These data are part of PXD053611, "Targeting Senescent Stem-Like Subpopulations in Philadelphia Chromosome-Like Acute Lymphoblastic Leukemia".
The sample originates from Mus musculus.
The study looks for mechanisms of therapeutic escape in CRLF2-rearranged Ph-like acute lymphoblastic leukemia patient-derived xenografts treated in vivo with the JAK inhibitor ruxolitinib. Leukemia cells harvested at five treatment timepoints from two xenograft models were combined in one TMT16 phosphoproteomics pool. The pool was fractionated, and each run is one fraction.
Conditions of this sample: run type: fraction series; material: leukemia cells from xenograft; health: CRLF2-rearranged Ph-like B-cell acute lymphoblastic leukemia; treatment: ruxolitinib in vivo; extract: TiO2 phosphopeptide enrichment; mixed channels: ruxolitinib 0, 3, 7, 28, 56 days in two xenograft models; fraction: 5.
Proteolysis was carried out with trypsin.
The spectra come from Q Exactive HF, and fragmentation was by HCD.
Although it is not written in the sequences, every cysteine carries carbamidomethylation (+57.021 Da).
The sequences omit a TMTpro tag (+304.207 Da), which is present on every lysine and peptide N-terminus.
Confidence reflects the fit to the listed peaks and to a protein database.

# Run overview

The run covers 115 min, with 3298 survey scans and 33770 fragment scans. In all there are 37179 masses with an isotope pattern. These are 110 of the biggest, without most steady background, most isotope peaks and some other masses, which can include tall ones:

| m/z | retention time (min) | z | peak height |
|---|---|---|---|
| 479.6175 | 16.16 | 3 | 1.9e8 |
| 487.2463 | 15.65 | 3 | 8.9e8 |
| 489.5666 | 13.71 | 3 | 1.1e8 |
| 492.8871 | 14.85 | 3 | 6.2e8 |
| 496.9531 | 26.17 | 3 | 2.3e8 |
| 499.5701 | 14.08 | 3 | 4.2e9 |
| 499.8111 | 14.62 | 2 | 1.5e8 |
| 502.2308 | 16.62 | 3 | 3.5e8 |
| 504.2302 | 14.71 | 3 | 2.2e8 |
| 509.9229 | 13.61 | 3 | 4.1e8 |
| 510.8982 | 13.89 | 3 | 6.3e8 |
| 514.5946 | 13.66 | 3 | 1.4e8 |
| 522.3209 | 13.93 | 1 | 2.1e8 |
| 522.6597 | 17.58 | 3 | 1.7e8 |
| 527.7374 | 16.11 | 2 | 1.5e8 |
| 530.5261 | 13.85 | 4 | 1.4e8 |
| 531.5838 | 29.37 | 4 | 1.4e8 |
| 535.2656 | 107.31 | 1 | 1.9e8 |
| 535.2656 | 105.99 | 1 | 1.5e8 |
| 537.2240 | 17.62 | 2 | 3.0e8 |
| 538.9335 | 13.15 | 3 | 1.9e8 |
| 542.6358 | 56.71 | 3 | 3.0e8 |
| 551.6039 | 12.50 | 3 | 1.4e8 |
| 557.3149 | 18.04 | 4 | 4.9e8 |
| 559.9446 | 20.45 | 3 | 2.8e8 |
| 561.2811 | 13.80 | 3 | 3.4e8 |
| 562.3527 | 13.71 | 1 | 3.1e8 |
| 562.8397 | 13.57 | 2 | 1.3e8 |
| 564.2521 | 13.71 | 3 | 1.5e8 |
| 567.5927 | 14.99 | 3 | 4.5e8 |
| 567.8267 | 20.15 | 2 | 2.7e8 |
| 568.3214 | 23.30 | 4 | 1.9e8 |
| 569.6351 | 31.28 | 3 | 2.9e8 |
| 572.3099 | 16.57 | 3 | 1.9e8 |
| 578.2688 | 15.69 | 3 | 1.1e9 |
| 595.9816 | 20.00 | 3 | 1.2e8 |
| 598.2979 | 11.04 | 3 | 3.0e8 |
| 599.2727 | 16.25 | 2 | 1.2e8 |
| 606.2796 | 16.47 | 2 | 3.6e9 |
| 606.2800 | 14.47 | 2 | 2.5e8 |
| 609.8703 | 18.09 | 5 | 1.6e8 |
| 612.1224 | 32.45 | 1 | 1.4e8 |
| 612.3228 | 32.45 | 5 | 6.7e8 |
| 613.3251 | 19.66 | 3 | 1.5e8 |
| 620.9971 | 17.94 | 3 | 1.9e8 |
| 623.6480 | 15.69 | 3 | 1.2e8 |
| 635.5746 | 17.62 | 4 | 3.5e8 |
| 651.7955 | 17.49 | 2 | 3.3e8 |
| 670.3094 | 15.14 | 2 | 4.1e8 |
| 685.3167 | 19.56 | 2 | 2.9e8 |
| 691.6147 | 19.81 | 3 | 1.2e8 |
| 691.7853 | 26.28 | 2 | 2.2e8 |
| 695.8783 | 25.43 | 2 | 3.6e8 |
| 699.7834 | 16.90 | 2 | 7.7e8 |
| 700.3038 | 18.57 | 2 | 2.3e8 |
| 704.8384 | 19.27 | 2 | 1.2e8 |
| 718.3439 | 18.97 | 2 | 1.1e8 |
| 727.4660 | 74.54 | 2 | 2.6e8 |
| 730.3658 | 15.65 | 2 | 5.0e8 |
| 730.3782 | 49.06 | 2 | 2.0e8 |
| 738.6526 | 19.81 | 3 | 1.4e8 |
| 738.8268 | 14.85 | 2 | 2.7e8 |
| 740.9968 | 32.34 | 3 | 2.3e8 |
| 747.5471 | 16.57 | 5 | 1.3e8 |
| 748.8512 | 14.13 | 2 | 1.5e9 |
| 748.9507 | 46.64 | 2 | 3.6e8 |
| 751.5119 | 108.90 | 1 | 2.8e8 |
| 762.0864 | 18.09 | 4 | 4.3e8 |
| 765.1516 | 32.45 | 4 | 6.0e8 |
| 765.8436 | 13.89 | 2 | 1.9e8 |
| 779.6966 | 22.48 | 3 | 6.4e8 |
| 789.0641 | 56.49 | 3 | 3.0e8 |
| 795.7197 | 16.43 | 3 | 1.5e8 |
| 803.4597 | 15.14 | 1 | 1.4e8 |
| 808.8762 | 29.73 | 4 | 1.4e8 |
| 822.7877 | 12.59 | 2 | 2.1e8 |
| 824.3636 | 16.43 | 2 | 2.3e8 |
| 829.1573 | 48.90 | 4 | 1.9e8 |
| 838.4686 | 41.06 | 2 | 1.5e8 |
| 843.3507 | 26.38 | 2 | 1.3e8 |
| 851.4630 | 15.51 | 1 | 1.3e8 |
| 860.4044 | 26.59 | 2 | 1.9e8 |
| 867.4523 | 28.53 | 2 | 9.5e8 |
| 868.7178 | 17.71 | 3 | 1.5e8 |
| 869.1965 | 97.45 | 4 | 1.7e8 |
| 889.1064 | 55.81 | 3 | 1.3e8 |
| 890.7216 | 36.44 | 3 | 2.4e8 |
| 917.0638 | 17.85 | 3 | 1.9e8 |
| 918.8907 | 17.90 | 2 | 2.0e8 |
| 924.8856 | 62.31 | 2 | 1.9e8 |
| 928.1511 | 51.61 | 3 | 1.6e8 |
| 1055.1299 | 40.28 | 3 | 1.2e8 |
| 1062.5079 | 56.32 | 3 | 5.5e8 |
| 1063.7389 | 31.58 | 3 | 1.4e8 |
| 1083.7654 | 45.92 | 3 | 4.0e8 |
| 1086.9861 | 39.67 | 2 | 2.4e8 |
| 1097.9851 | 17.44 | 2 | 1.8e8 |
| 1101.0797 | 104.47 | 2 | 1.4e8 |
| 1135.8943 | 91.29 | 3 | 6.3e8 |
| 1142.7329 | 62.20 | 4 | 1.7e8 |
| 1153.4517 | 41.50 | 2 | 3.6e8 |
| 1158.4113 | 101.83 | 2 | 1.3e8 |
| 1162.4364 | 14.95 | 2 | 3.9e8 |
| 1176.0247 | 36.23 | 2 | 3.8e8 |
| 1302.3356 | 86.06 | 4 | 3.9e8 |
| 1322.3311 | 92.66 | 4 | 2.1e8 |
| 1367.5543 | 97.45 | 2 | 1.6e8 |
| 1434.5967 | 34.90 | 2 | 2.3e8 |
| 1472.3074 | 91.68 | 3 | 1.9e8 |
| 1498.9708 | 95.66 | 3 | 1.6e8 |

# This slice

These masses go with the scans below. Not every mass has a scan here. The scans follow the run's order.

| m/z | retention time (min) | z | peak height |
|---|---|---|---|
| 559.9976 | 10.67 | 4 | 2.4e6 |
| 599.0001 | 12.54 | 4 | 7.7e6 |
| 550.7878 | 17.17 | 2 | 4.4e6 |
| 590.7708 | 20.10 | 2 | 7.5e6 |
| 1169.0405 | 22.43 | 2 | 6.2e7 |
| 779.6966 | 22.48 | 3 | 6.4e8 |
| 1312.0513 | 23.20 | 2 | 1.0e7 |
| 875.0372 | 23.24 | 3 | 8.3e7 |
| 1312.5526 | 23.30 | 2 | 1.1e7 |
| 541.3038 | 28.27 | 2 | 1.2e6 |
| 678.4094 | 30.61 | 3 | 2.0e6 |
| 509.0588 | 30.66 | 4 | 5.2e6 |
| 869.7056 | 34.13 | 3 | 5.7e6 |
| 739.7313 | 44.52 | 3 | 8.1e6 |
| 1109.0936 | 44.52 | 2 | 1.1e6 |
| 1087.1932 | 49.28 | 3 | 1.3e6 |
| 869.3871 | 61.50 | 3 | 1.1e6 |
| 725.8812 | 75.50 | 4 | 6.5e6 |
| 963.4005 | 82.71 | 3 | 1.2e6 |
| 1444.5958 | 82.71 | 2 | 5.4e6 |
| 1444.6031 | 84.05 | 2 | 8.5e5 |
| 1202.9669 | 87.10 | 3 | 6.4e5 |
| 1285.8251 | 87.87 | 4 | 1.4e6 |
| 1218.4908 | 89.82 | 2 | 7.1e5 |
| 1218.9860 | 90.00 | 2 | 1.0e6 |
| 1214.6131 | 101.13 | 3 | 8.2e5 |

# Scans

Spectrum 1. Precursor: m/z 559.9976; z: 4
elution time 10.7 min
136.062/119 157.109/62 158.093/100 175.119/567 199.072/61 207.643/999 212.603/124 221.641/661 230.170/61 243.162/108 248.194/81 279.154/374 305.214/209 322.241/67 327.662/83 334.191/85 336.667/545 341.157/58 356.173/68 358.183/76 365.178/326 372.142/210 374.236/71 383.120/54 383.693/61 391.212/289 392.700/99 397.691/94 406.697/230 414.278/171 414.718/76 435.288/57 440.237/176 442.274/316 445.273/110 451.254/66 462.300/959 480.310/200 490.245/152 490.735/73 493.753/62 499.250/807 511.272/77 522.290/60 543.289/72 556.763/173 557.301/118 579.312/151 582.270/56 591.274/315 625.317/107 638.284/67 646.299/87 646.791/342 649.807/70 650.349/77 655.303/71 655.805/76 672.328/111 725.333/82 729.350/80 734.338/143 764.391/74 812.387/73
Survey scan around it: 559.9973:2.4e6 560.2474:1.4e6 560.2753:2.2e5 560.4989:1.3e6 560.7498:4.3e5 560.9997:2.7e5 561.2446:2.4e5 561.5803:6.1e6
Ion assignments: 157.109 y1-18; 158.093 y1-17; 175.119 y1; 221.641 b1^2; 279.154 b2^2; 305.214 intact tag; 327.662 b3-18^2; 334.191 y6^2; 336.667 b3^2; 356.173 b4-18^2; 365.178 b4^2; 391.212 y7^2; 406.697 b5-18^2; 414.278 a1; 442.274 b1; 451.254 y3-17; 490.245 y9-18^2; 490.735 y9-17^2; 499.250 y9^2; 522.290 y4-17; 556.763 y10^2; 557.301 b2; 579.312 y5-17; 591.274 y11-98^2; 650.349 y6-17; 655.303 y12-98^2; 655.805 y12-98^2 iso1; 672.328 b3; 729.350 b4; 734.338 y14-98^2; 764.391 y7-17; 812.387 b5-18
Proposed peptide: HDDGTQS[+79.9663]DSENAGAHRR [likely, 80%]; alternatively HDDGT[+79.9663]QSDSENAGAHRR [long shot, 10%]; alternatively HDDGTQSDS[+79.9663]ENAGAHRR [long shot, 5%]
Localization is not certain.

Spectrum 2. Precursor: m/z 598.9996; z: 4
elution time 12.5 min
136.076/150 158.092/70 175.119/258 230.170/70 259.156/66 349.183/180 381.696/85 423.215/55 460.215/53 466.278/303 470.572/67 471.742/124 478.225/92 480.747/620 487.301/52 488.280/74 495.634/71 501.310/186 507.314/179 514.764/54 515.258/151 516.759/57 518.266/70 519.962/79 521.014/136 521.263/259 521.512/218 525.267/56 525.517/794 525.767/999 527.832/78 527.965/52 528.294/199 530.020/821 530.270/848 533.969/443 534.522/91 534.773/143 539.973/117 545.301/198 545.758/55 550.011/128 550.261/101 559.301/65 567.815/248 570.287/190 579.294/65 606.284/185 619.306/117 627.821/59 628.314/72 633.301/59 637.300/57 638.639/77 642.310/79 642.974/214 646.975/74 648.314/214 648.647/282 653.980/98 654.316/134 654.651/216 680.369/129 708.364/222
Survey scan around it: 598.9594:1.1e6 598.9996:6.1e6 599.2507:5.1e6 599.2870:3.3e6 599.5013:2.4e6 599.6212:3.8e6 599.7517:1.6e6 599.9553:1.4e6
Ion assignments: 136.076 Imm-Y; 158.092 y1-17; 175.119 y1; 349.183 y3; 381.696 y6^2; 423.215 b6-98^2; 460.215 y4-18; 471.742 y8-18^2; 478.225 y4; 480.747 y8^2; 488.280 b3-98; 515.258 y9-98^2; 545.301 b4-98; 606.284 y5; 708.364 b5-98
Proposed peptide: GGS[+79.9663]GYHS[+79.9663]RS[+79.9663]PTRQESSR [likely, 80%]; alternatively GGS[+79.9663]GYHS[+79.9663]RSPT[+79.9663]RQESSR [long shot, 10%]; alternatively GGS[+79.9663]GYHSRS[+79.9663]PT[+79.9663]RQESSR [long shot, 5%]
Localization is not certain.

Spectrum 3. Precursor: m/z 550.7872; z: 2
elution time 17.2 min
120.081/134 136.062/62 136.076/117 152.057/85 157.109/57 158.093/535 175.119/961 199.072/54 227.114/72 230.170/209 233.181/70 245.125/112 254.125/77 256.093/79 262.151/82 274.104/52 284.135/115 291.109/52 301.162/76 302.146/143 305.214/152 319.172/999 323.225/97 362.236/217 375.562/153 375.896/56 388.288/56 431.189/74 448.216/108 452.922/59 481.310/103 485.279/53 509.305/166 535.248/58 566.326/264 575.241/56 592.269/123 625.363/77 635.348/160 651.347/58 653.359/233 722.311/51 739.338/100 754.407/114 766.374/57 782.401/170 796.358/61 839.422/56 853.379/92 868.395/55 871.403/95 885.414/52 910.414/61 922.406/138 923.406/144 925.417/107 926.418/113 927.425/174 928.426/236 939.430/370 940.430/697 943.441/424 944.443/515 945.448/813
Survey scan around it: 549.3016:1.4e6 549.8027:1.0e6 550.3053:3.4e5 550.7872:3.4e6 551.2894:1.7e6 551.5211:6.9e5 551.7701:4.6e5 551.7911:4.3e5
Ion assignments: 120.081 Imm-F; 157.109 y1-18; 158.093 y1-17; 175.119 y1; 245.125 y2-17; 256.093 GSE-18 internal; 262.151 y2; 274.104 GSE internal; 301.162 y3-18; 302.146 y3-17; 305.214 intact tag; 319.172 y3; 362.236 b1; 431.189 y4-17; 448.216 y4; 481.310 a2; 509.305 b2; 535.248 y5; 566.326 b3; 575.241 y6-17; 592.269 y6; 625.363 a4; 635.348 b4-18; 653.359 b4; 722.311 y7-17; 739.338 y7; 754.407 a5; 782.401 b5; 839.422 b6
Proposed peptide: GFGSEGSR [near certain, 99%]

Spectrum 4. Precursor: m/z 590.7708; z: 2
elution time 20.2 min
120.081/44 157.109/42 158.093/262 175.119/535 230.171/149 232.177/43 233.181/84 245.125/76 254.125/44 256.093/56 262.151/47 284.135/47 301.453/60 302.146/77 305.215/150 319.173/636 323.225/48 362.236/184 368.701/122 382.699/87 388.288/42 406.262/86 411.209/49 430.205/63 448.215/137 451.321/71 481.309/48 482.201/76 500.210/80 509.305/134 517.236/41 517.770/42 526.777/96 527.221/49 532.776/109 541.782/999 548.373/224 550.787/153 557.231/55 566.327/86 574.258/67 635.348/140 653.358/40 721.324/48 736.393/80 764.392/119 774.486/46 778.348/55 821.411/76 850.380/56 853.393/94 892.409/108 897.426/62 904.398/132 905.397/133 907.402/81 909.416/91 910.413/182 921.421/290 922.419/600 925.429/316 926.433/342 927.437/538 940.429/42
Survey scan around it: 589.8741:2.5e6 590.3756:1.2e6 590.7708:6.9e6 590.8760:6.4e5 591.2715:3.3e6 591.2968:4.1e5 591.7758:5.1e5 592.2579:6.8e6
Relative to scan 3, this peptide measures about 79.97 Da heavier. Shared peaks include that scan's b1, b2, b3, y1, y2, y3 and y4.
Ion assignments: 120.081 Imm-F; 157.109 y1-18; 158.093 y1-17; 175.119 y1; 245.125 y2-17; 262.151 y2; 302.146 y3-17; 305.215 intact tag; 319.173 y3; 362.236 b1; 430.205 y4-18; 448.215 y4; 481.309 a2; 509.305 b2; 517.236 y5-98; 541.782 precursor-98^2; 566.327 b3; 574.258 y6-98; 635.348 b4-98; 721.324 y7-98; 764.392 b5-98; 821.411 b6-98
Proposed peptide: GFGS[+79.9663]EGSR [near certain, 99%]

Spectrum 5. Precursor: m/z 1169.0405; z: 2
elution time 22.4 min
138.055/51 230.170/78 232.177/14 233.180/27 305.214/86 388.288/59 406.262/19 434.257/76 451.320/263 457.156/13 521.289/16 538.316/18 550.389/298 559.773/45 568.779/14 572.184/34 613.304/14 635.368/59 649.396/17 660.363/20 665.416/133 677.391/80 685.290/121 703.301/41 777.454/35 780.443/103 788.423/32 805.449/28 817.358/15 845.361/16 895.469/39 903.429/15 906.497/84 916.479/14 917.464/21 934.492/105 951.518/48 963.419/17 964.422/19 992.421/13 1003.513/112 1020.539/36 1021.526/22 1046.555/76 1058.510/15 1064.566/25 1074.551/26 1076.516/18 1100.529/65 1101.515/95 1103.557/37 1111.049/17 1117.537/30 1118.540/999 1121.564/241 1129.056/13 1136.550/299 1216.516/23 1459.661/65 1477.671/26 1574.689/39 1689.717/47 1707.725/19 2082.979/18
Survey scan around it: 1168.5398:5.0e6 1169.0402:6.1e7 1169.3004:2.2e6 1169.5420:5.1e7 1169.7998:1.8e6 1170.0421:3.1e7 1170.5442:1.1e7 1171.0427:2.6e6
Ion assignments: 305.214 intact tag; 406.262 a1; 434.257 b1; 451.320 y1; 457.156 DPED internal; 521.289 b2; 550.389 y2; 559.773 b7-98^2; 572.184 PEDDD internal; 649.396 a3; 660.363 b3-17; 665.416 y3; 677.391 b3; 777.454 a4; 780.443 y4; 788.423 b4-17; 805.449 b4; 845.361 b12-98^2; 895.469 y5; 903.429 y13-98^2; 906.497 a5; 916.479 b5-18; 917.464 b5-17; 934.492 b5; 1003.513 b6-98; 1103.557 y7-18; 1118.540 b7-98; 1121.564 y7; 1216.516 b7; 1459.661 b10-98; 1574.689 b11-98; 1689.717 b12-98
Proposed peptide: ESRQES[+79.9663]DPEDDDVK [near certain, 99%]

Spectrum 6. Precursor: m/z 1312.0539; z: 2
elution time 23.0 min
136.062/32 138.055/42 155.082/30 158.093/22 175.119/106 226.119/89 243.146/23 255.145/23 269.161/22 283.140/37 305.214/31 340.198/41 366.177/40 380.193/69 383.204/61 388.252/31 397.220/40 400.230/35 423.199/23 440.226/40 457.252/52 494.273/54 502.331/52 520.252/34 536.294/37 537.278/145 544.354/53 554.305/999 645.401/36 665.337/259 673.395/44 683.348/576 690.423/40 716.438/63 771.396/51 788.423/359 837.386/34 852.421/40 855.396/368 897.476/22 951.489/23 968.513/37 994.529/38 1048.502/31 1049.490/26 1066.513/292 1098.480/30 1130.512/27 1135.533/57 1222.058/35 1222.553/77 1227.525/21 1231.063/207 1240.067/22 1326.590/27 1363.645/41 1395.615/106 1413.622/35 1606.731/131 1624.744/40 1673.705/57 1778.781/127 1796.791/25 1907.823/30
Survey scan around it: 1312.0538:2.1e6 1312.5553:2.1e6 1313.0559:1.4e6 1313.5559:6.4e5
Ion assignments: 155.082 PG internal; 158.093 y1-17; 175.119 y1; 226.119 PQ internal; 283.140 GPQ internal; 305.214 intact tag; 380.193 PGPQ internal; 383.204 y3-17; 400.230 y3; 440.226 y4-17; 457.252 y4; 537.278 y5-17; 544.354 b2-64; 554.305 y5; 665.337 y6-18; 673.395 b3-64; 683.348 y6; 788.423 b4-64; 837.386 y8-18; 852.421 b4; 855.396 y8; 951.489 b5-64; 1066.513 b6-64; 1098.480 y10; 1130.512 b6; 1227.525 y11; 1326.590 y12; 1395.615 y13-98; 1673.705 y15-98
Proposed peptide: M[+15.9949]REDYDS[+79.9663]VEQDGDEPGPQR [near certain, 99%]

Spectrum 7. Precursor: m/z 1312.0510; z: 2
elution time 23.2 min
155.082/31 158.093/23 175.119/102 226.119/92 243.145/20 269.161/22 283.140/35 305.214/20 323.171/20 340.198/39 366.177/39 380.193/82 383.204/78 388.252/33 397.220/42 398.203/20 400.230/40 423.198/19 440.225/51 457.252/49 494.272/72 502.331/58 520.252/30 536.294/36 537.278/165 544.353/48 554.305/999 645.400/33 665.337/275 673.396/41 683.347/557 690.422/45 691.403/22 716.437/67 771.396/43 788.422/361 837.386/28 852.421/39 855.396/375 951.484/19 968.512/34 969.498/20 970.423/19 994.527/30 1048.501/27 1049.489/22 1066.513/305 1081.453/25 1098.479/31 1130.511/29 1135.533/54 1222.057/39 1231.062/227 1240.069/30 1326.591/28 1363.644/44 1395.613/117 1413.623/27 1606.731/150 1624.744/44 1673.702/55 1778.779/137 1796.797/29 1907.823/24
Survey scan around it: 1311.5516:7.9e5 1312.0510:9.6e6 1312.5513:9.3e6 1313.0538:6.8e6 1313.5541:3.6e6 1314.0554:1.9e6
Same precursor as scan 6 and at about the same time. Shared peaks include that scan's y1, y3, y4, y5, y6, y8, y10 and y12.
Ion assignments: 155.082 PG internal; 158.093 y1-17; 175.119 y1; 226.119 PQ internal; 283.140 GPQ internal; 305.214 intact tag; 380.193 PGPQ internal; 383.204 y3-17; 400.230 y3; 440.225 y4-17; 457.252 y4; 537.278 y5-17; 544.353 b2-64; 554.305 y5; 665.337 y6-18; 673.396 b3-64; 683.347 y6; 788.422 b4-64; 837.386 y8-18; 852.421 b4; 855.396 y8; 951.484 b5-64; 970.423 y9; 1066.513 b6-64; 1081.453 y10-17; 1098.479 y10; 1130.511 b6; 1326.591 y12; 1395.613 y13-98; 1673.702 y15-98
Proposed peptide: M[+15.9949]REDYDS[+79.9663]VEQDGDEPGPQR [near certain, 99%]

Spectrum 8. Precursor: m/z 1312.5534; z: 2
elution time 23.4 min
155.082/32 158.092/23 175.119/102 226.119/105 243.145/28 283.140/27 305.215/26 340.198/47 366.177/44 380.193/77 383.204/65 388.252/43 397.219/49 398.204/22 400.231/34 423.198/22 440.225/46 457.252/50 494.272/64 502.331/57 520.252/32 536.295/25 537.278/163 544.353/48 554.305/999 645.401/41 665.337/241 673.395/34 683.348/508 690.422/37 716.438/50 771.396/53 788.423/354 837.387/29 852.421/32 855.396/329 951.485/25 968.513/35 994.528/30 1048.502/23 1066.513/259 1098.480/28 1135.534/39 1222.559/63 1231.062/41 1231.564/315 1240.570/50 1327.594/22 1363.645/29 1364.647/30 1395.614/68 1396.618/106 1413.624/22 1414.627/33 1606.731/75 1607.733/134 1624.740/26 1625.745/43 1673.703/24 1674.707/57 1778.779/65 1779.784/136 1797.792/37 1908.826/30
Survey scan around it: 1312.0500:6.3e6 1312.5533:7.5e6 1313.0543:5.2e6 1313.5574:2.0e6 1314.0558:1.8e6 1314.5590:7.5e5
Ion assignments: 155.082 PG internal; 158.092 y1-17; 175.119 y1; 226.119 PQ internal; 283.140 GPQ internal; 305.215 intact tag; 380.193 PGPQ internal; 383.204 y3-17; 400.231 y3; 440.225 y4-17; 457.252 y4; 537.278 y5-17; 544.353 b2-64; 554.305 y5; 665.337 y6-18; 673.395 b3-64; 683.348 y6; 788.423 b4-64; 837.387 y8-18; 852.421 b4; 855.396 y8; 951.485 b5-64; 1066.513 b6-64; 1098.480 y10; 1395.614 y13-98; 1396.618 y13-98 iso1; 1673.703 y15-98; 1674.707 y15-98 iso1
Proposed peptide: M[+15.9949]REDYDS[+79.9663]VEQDGDEPGPQR at M+1 [very likely, 95%]

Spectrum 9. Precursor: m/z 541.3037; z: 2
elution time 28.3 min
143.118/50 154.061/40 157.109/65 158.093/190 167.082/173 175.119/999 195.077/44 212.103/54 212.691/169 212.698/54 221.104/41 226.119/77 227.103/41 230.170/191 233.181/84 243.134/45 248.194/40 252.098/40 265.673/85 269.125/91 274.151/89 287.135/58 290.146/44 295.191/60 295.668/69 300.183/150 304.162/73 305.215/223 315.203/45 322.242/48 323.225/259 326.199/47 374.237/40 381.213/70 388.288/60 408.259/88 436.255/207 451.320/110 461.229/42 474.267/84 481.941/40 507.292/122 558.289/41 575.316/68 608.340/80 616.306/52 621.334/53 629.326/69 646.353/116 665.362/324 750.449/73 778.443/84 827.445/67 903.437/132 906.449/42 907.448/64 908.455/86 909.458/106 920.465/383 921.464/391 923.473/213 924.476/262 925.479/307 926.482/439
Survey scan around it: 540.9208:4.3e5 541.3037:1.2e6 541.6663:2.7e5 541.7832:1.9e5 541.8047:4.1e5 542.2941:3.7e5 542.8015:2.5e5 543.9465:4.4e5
Ion assignments: 157.109 y1-18; 158.093 y1-17; 175.119 y1; 287.135 y2-17; 304.162 y2; 305.215 intact tag; 408.259 a1; 436.255 b1; 474.267 y4; 507.292 b2; 558.289 y5-17; 575.316 y5; 608.340 b3; 629.326 y6-17; 646.353 y6; 665.362 b4; 750.449 a5; 778.443 b5
Proposed peptide: MATGLER [near certain, 99%]

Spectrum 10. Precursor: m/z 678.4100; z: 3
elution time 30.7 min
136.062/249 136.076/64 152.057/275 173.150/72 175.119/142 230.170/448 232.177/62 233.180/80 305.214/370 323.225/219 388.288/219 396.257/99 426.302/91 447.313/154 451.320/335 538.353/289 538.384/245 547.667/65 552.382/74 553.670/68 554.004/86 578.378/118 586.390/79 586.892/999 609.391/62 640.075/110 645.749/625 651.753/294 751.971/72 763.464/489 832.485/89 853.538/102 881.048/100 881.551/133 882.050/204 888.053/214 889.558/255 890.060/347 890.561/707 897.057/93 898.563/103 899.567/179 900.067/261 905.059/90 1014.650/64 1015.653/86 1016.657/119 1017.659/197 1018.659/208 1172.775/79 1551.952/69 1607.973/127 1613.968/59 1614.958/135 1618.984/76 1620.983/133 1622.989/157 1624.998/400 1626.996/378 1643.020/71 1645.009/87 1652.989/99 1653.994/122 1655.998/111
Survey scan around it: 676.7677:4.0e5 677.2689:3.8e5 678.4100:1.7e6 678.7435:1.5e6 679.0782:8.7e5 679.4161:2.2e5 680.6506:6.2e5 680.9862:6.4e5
Ion assignments: 305.214 intact tag; 447.313 b2^2; 451.320 y1; 538.353 y2; 552.382 b4^2; 586.892 b5-98^2; 645.749 precursor-98^3; 763.464 y4; 832.485 y5-98; 1172.775 b5-98
Proposed peptide: KRPLS[+79.9663]PQSK [near certain, 99%]

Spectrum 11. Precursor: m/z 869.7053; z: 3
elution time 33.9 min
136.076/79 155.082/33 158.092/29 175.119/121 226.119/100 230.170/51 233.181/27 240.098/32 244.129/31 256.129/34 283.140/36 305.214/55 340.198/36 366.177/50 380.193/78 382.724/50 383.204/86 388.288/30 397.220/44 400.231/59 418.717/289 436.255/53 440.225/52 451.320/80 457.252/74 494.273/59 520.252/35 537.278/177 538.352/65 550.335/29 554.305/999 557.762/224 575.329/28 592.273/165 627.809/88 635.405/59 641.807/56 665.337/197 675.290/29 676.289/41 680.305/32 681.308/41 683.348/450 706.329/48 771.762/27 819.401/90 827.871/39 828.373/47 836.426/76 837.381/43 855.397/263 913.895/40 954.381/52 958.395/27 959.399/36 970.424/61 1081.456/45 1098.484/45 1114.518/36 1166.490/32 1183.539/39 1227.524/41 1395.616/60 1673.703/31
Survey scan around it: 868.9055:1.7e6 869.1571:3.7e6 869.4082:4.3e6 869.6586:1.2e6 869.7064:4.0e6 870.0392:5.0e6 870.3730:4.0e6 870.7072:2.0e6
Compared with scan 7, the neutral mass is about 15.99 Da lighter. Recurring here: that scan's y1, y3, y4, y5, y6, y8, y9 and y10. Moved by the same mass: that scan's b4 to 836.426, b6 to 1114.518.
Ion assignments: 136.076 Imm-Y; 155.082 PG internal; 158.092 y1-17; 175.119 y1; 226.119 PQ internal; 283.140 GPQ internal; 305.214 intact tag; 380.193 PGPQ internal; 383.204 y3-17; 400.231 y3; 418.717 b4^2; 436.255 b1; 440.225 y4-17; 457.252 y4; 537.278 y5-17; 554.305 y5; 557.762 b6^2; 575.329 b2-17; 592.273 b7-98^2; 641.807 b8-98^2; 665.337 y6-18; 683.348 y6; 706.329 b9-98^2; 819.401 b4-17; 827.871 b11-98^2; 828.373 b11-98^2 iso1; 836.426 b4; 837.381 y8-18; 855.397 y8; 913.895 b13-98^2; 959.399 y17-98^2; 970.424 y9; 1081.456 y10-17; 1098.484 y10; 1114.518 b6; 1183.539 b7-98; 1227.524 y11; 1395.616 y13-98; 1673.703 y15-98
Proposed peptide: MREDYDS[+79.9663]VEQDGDEPGPQR [near certain, 99%]

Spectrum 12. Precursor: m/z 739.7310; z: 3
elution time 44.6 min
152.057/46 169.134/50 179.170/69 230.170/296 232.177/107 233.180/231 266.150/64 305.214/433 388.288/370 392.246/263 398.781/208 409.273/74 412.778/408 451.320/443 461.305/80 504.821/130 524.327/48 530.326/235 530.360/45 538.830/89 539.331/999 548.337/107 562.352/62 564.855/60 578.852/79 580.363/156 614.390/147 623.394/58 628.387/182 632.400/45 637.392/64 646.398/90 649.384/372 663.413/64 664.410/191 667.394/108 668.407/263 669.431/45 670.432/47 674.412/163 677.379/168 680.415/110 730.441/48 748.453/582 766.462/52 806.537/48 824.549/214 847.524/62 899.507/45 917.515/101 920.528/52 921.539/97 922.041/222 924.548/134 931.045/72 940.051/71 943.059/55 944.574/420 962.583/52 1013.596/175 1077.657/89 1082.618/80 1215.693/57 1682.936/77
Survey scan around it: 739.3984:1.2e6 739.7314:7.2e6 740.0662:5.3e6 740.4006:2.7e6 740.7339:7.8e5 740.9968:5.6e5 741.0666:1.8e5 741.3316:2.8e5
Ion assignments: 305.214 intact tag; 392.246 b1; 412.778 b2^2; 451.320 y1; 461.305 b3^2; 504.821 b4^2; 530.360 KP internal; 539.331 b5-98^2; 562.352 y2-18; 580.363 y2; 637.392 b7-98^2; 649.384 y3-98; 677.379 b7-18^2; 748.453 y4-98; 806.537 b2-18; 824.549 b2; 847.524 y5-98; 944.574 y6-98; 1077.657 b5-98
Proposed peptide: SKPSS[+79.9663]PVVS[+79.9663]EK [near certain, 98%]

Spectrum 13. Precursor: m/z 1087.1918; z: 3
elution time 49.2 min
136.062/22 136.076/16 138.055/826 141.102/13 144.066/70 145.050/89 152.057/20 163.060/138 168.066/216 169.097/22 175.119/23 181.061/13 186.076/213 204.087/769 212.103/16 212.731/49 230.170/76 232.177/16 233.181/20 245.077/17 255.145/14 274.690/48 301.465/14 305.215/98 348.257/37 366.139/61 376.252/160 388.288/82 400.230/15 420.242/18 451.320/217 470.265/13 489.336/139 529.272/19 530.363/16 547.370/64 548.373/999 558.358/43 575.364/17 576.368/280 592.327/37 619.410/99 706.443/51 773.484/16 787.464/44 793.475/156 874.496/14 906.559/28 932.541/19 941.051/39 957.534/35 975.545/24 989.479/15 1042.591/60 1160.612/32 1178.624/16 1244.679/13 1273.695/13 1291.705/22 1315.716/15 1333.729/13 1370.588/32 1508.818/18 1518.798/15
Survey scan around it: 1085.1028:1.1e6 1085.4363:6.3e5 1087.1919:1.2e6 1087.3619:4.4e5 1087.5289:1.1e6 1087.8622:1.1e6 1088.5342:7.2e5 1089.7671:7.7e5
Ion assignments: 138.055 oxonium HexNAc fragment; 141.102 AP-28 internal; 144.066 oxonium HexNAc fragment; 168.066 oxonium HexNAc-2H2O; 169.097 AP internal; 186.076 oxonium HexNAc-H2O; 204.087 oxonium HexNAc; 212.103 PN internal; 274.690 y2^2; 305.215 intact tag; 348.257 a1; 366.139 oxonium HexHexNAc; 376.252 b1; 451.320 y1; 489.336 b2; 530.363 y2-18; 548.373 y2; 558.358 b3-18; 576.368 b3; 619.410 y3; 706.443 y4; 787.464 b5; 793.475 y5; 874.496 b6; 906.559 y6; 941.051 Y0^2; 957.534 b7-18; 975.545 b7; 1042.591 Y1^2; 1244.679 b10-18; 1315.716 b11-18; 1333.729 b11
Proposed peptide: ALSPN[+1378.4757]STISSAPK [very likely, 90%]

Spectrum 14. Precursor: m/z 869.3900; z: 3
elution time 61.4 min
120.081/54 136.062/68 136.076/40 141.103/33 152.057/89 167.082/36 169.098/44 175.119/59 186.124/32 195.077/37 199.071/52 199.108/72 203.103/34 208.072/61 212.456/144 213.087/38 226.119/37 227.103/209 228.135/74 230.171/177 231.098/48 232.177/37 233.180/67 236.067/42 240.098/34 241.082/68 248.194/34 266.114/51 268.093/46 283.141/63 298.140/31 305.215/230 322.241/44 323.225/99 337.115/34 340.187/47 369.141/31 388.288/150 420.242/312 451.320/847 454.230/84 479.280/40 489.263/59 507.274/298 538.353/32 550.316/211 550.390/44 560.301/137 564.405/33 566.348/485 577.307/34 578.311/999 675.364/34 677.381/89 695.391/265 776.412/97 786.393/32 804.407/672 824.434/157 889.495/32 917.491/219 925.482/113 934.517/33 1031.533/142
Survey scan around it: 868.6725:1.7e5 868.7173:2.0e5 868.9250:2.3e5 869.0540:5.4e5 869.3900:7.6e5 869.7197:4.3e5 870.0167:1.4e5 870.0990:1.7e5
Ion assignments: 141.103 AP-28 internal; 169.098 AP internal; 199.108 PE-28 internal; 203.103 ET-28 internal; 213.087 ET-18 internal; 227.103 PE internal; 228.135 LN internal; 231.098 ET internal; 298.140 APE internal; 305.215 intact tag; 340.187 PEL internal; 420.242 b1; 451.320 y1; 454.230 PELN internal; 479.280 a2; 489.263 b2-18; 507.274 b2; 550.316 a3; 560.301 b3-18; 566.348 y2; 578.311 b3; 675.364 b4; 677.381 y3-18; 695.391 y3; 776.412 a5; 786.393 b5-18; 804.407 b5; 824.434 y4; 889.495 a6; 917.491 b6; 925.482 y5; 1031.533 b7
Proposed peptide: DSAPELNVS[+79.9663]S[+79.9663]SETEEDK at M+1 [toss-up, 40%]; alternatively DSAPELNVS[+79.9663]SS[+79.9663]ETEEDK at M+1 [long shot, 35%]; alternatively DSAPELNVSS[+79.9663]S[+79.9663]ETEEDK at M+1 [long shot, 20%]
Localization is not certain.

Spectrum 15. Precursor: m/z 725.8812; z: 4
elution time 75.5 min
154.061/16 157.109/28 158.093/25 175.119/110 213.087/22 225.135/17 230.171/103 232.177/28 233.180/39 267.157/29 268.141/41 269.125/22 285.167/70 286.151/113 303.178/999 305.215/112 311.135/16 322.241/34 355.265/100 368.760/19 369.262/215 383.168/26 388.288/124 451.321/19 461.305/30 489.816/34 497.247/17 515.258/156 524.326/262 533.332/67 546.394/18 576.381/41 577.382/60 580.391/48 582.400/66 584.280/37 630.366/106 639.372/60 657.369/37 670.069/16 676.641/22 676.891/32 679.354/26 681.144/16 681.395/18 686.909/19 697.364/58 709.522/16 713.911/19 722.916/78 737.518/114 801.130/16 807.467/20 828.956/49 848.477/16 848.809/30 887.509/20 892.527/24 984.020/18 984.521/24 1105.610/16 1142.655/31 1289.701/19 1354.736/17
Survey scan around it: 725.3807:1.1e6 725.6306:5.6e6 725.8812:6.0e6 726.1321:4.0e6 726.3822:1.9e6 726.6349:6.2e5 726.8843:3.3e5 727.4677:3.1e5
Ion assignments: 157.109 y1-18; 158.093 y1-17; 175.119 y1; 213.087 PD internal; 285.167 y2-18; 286.151 y2-17; 303.178 y2; 305.215 intact tag; 369.262 b1^2; 461.305 b3^2; 497.247 y4-18; 515.258 y4; 584.280 y5-98; 709.522 a1; 737.518 b1
Proposed peptide: KPSSS[+79.9663]PDLWKVS[+79.9663]PDQR at M+1 [toss-up, 60%]; alternatively KPSS[+79.9663]SPDLWKVS[+79.9663]PDQR at M+1 [long shot, 15%]; alternatively something else [long shot, 25%]
Localization is not certain.

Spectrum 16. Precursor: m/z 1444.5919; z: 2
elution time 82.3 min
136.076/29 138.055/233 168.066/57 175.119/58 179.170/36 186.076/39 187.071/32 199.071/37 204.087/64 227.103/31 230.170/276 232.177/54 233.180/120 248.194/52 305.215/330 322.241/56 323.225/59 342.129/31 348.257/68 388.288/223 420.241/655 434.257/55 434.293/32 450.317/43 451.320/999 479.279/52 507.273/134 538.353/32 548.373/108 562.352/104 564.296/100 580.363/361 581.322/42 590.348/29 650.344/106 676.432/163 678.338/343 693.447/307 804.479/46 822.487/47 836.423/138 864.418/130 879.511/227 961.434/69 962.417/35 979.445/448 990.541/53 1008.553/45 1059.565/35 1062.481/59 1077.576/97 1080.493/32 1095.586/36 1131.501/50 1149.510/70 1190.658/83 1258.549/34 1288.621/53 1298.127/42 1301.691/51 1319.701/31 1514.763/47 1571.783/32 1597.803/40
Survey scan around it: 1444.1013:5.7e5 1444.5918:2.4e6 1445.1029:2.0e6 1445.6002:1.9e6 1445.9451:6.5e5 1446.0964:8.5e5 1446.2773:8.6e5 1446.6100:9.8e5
Ion assignments: 187.071 EG internal; 305.215 intact tag; 420.241 b1; 434.293 y1-17; 451.320 y1; 479.279 a2; 507.273 b2; 562.352 y2-18; 564.296 b3; 580.363 y2; 650.344 a4; 678.338 b4; 693.447 y3; 804.479 y4-18; 822.487 y4; 836.423 a5; 864.418 b5; 879.511 y5; 961.434 b6-18; 962.417 b6-17; 979.445 b6; 990.541 y6-18; 1008.553 y6; 1062.481 b7-18; 1077.576 y7-98; 1080.493 b7; 1149.510 b8-98; 1190.658 y8-98; 1319.701 y9-98
Proposed peptide: DSGNWDTS[+79.9663]GS[+79.9663]ELS[+79.9663]EGELEK [very likely, 95%]

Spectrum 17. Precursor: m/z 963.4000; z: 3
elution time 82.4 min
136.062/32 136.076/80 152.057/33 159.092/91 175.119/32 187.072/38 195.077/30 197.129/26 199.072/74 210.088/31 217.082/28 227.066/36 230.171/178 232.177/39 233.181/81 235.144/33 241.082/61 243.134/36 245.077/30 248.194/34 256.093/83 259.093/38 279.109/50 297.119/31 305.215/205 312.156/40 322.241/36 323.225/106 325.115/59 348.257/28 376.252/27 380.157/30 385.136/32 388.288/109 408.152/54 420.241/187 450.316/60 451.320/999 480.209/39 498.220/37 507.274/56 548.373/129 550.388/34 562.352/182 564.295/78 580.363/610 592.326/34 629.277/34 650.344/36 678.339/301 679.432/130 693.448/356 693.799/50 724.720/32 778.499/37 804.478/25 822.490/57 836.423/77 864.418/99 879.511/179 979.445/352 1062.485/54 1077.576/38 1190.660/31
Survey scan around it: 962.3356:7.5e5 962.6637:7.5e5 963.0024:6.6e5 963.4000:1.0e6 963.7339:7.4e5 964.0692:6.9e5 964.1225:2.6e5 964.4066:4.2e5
Ion assignments: 159.092 Imm-W; 187.072 EG internal; 199.072 DT-18 internal; 217.082 DT internal; 243.134 EL internal; 305.215 intact tag; 420.241 b1; 451.320 y1; 507.274 b2; 562.352 y2-18; 564.295 b3; 580.363 y2; 650.344 a4; 678.339 b4; 693.448 y3; 804.478 y4-18; 822.490 y4; 836.423 a5; 864.418 b5; 879.511 y5; 979.445 b6; 1062.485 b7-18; 1077.576 y7-98; 1190.660 y8-98
Proposed peptide: DSGNWDTS[+79.9663]GS[+79.9663]ELS[+79.9663]EGELEK [toss-up, 40%]; alternatively DSGNWDT[+79.9663]S[+79.9663]GSELS[+79.9663]EGELEK [long shot, 25%]; alternatively DSGNWDT[+79.9663]SGS[+79.9663]ELS[+79.9663]EGELEK [long shot, 25%]
Localization is not certain.

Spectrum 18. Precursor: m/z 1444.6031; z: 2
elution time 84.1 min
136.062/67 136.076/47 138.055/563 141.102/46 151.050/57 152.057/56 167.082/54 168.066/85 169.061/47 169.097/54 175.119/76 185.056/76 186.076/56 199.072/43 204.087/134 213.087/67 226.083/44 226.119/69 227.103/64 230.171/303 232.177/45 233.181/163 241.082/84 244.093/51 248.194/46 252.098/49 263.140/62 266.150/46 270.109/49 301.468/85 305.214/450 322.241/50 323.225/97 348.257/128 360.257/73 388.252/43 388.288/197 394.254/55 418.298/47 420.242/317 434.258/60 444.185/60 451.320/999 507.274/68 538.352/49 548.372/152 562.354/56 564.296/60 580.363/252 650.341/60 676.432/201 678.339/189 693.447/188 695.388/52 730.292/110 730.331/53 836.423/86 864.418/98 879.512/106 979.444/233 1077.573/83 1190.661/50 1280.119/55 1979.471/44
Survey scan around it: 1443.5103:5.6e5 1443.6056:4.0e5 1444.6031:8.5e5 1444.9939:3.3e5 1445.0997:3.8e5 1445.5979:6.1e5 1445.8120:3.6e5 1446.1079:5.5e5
Ion assignments: 305.214 intact tag; 420.242 b1; 451.320 y1; 507.274 b2; 562.354 y2-18; 564.296 b3; 580.363 y2; 650.341 a4; 678.339 b4; 693.447 y3; 836.423 a5; 864.418 b5; 879.512 y5; 979.444 b6; 1077.573 y7-98; 1190.661 y8-98
Proposed peptide: DSGNWDT[+79.9663]S[+79.9663]GSELS[+79.9663]EGELEK [long shot, 35%]; alternatively DSGNWDT[+79.9663]SGS[+79.9663]ELS[+79.9663]EGELEK [long shot, 35%]; alternatively DSGNWDTS[+79.9663]GS[+79.9663]ELS[+79.9663]EGELEK [long shot, 30%]
Localization is not certain.

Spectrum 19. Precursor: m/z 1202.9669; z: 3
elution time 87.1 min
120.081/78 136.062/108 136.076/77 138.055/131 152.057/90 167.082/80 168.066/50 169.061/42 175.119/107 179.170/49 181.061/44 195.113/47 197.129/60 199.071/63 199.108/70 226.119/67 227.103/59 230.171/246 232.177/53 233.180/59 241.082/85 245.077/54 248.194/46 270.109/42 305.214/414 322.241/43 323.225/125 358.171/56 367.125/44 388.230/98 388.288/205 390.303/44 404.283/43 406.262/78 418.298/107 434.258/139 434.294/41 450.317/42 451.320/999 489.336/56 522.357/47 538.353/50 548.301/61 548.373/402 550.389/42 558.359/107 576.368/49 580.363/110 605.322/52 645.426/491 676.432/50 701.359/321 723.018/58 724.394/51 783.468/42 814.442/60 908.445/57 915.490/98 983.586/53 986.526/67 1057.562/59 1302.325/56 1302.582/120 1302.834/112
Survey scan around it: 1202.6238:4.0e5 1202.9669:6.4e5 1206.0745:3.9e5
Ion assignments: 120.081 Imm-F; 136.076 Imm-Y; 305.214 intact tag; 406.262 a1; 434.258 b1; 434.294 y1-17; 451.320 y1; 548.301 b2; 548.373 y2; 605.322 b3; 645.426 y3; 908.445 b6-18
Proposed peptide: ENGFSSPPRIKDEPEDDGYFAPPK at M+2 [very likely, 90%]

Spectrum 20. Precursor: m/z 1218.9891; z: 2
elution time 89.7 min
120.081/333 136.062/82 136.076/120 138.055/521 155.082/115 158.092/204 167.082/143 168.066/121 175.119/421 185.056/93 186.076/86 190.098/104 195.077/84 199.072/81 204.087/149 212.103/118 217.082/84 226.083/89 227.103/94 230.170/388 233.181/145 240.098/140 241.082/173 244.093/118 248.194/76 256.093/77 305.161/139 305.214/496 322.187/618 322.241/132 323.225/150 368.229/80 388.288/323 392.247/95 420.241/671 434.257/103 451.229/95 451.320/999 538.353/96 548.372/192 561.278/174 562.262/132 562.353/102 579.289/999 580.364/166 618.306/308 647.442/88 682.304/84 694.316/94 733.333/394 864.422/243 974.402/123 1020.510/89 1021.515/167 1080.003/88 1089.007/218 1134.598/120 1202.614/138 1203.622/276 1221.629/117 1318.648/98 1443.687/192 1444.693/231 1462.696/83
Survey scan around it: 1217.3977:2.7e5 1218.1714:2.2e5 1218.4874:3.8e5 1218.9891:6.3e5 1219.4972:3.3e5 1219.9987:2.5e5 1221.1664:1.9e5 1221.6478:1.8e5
Ion assignments: 120.081 Imm-F; 158.092 y1-17; 175.119 y1; 305.161 y2-17; 305.214 intact tag; 322.187 y2; 392.247 a1; 420.241 b1; 451.229 y3; 561.278 y4-18; 562.262 y4-17; 579.289 y4; 618.306 b3-64; 682.304 b3; 694.316 y5; 733.333 b4-64; 864.422 y7; 1020.510 y9; 1021.515 y9 iso1; 1202.614 y11-98; 1203.622 y11-98 iso1
Proposed peptide: DM[+15.9949]DDGS[+79.9663]DS[+79.9663]LGVGLDQEFR at M+1 [near certain, 99%]

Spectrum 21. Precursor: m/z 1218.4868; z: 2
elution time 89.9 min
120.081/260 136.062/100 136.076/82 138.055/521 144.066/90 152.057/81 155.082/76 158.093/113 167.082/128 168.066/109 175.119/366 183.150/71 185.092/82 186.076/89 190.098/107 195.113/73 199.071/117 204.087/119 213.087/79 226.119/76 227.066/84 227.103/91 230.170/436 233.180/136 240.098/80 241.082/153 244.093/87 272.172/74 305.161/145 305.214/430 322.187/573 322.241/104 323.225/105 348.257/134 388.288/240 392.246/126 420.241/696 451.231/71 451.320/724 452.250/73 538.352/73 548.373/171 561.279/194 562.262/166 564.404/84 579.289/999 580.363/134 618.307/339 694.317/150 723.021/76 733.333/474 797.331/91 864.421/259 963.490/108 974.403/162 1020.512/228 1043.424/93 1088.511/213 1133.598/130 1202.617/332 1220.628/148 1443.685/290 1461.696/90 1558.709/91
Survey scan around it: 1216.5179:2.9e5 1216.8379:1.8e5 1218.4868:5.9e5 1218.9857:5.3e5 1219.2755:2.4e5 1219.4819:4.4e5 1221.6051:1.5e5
Ion assignments: 120.081 Imm-F; 158.093 y1-17; 175.119 y1; 244.093 DQ internal; 305.161 y2-17; 305.214 intact tag; 322.187 y2; 392.246 a1; 420.241 b1; 451.231 y3; 561.279 y4-18; 562.262 y4-17; 579.289 y4; 618.307 b3-64; 694.317 y5; 733.333 b4-64; 797.331 b4; 864.421 y7; 963.490 y8; 1020.512 y9; 1133.598 y10; 1202.617 y11-98
Proposed peptide: DM[+15.9949]DDGS[+79.9663]DS[+79.9663]LGVGLDQEFR [near certain, 99%]

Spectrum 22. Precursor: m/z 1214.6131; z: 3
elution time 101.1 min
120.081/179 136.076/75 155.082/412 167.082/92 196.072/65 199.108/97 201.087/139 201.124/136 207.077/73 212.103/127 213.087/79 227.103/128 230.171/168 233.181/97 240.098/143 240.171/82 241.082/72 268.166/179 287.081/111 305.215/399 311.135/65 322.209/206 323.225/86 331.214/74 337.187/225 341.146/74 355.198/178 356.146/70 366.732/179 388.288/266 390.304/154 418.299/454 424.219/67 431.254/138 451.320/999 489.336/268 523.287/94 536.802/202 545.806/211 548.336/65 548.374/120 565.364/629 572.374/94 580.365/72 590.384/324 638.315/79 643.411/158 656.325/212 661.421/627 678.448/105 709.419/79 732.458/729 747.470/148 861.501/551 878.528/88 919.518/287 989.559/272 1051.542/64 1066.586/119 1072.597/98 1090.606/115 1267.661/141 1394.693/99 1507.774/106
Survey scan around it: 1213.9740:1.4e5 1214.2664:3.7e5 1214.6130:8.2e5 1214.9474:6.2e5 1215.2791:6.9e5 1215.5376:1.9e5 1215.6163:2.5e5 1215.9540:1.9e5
Ion assignments: 120.081 Imm-F; 155.082 PG internal; 201.087 AE internal; 201.124 LS internal; 268.166 GLP internal; 305.215 intact tag; 331.214 y3-17^2; 355.198 SGLP internal; 390.304 a1; 418.299 b1; 451.320 y1; 489.336 b2; 548.336 y2-17; 565.364 y2; 572.374 b3-18; 590.384 b3; 643.411 b4-18; 661.421 b4; 678.448 y3; 732.458 b5; 747.470 y4-98; 861.501 b6; 919.518 y6-98; 989.559 b7; 1066.586 y7-98; 1072.597 b8-18; 1090.606 b8; 1267.661 y9-98; 1394.693 b11; 1507.774 b12
Proposed peptide: LATAAEQTCSGLPGLSSVDISNFGDS[+79.9663]INK at M+1 [near certain, 99%]

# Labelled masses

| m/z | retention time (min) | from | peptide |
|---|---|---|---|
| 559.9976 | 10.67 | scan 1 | HDDGTQS[+79.9663]DSENAGAHRR (site uncertain) |
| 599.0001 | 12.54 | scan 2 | GGS[+79.9663]GYHS[+79.9663]RS[+79.9663]PTRQESSR (site uncertain) |
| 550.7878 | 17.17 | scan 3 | GFGSEGSR |
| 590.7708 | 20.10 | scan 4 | GFGS[+79.9663]EGSR |
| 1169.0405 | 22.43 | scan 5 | ESRQES[+79.9663]DPEDDDVK |
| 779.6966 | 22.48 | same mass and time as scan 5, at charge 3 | ESRQES[+79.9663]DPEDDDVK |
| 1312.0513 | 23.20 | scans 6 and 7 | M[+15.9949]REDYDS[+79.9663]VEQDGDEPGPQR |
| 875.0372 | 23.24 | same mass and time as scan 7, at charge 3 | M[+15.9949]REDYDS[+79.9663]VEQDGDEPGPQR |
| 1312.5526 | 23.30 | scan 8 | M[+15.9949]REDYDS[+79.9663]VEQDGDEPGPQR at M+1 |
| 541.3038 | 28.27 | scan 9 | MATGLER |
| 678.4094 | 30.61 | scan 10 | KRPLS[+79.9663]PQSK |
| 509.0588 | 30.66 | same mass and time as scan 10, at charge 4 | KRPLS[+79.9663]PQSK |
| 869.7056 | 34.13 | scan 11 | MREDYDS[+79.9663]VEQDGDEPGPQR |
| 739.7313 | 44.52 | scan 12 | SKPSS[+79.9663]PVVS[+79.9663]EK |
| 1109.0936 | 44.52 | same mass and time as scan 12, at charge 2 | SKPSS[+79.9663]PVVS[+79.9663]EK |
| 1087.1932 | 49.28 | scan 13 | ALSPN[+1378.4757]STISSAPK |
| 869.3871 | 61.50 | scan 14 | DSAPELNVS[+79.9663]S[+79.9663]SETEEDK at M+1 (site uncertain) |
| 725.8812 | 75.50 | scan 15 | KPSSS[+79.9663]PDLWKVS[+79.9663]PDQR at M+1 (uncertain) |
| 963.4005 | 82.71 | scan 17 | DSGNWDTS[+79.9663]GS[+79.9663]ELS[+79.9663]EGELEK (site uncertain) |
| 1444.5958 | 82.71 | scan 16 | DSGNWDTS[+79.9663]GS[+79.9663]ELS[+79.9663]EGELEK |
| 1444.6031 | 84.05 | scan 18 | DSGNWDT[+79.9663]S[+79.9663]GSELS[+79.9663]EGELEK (site uncertain) |
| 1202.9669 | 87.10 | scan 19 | ENGFSSPPRIKDEPEDDGYFAPPK at M+2 |
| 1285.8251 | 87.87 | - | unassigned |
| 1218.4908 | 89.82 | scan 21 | DM[+15.9949]DDGS[+79.9663]DS[+79.9663]LGVGLDQEFR |
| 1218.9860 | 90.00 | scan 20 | DM[+15.9949]DDGS[+79.9663]DS[+79.9663]LGVGLDQEFR at M+1 |
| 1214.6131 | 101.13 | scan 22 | LATAAEQTCSGLPGLSSVDISNFGDS[+79.9663]INK at M+1 |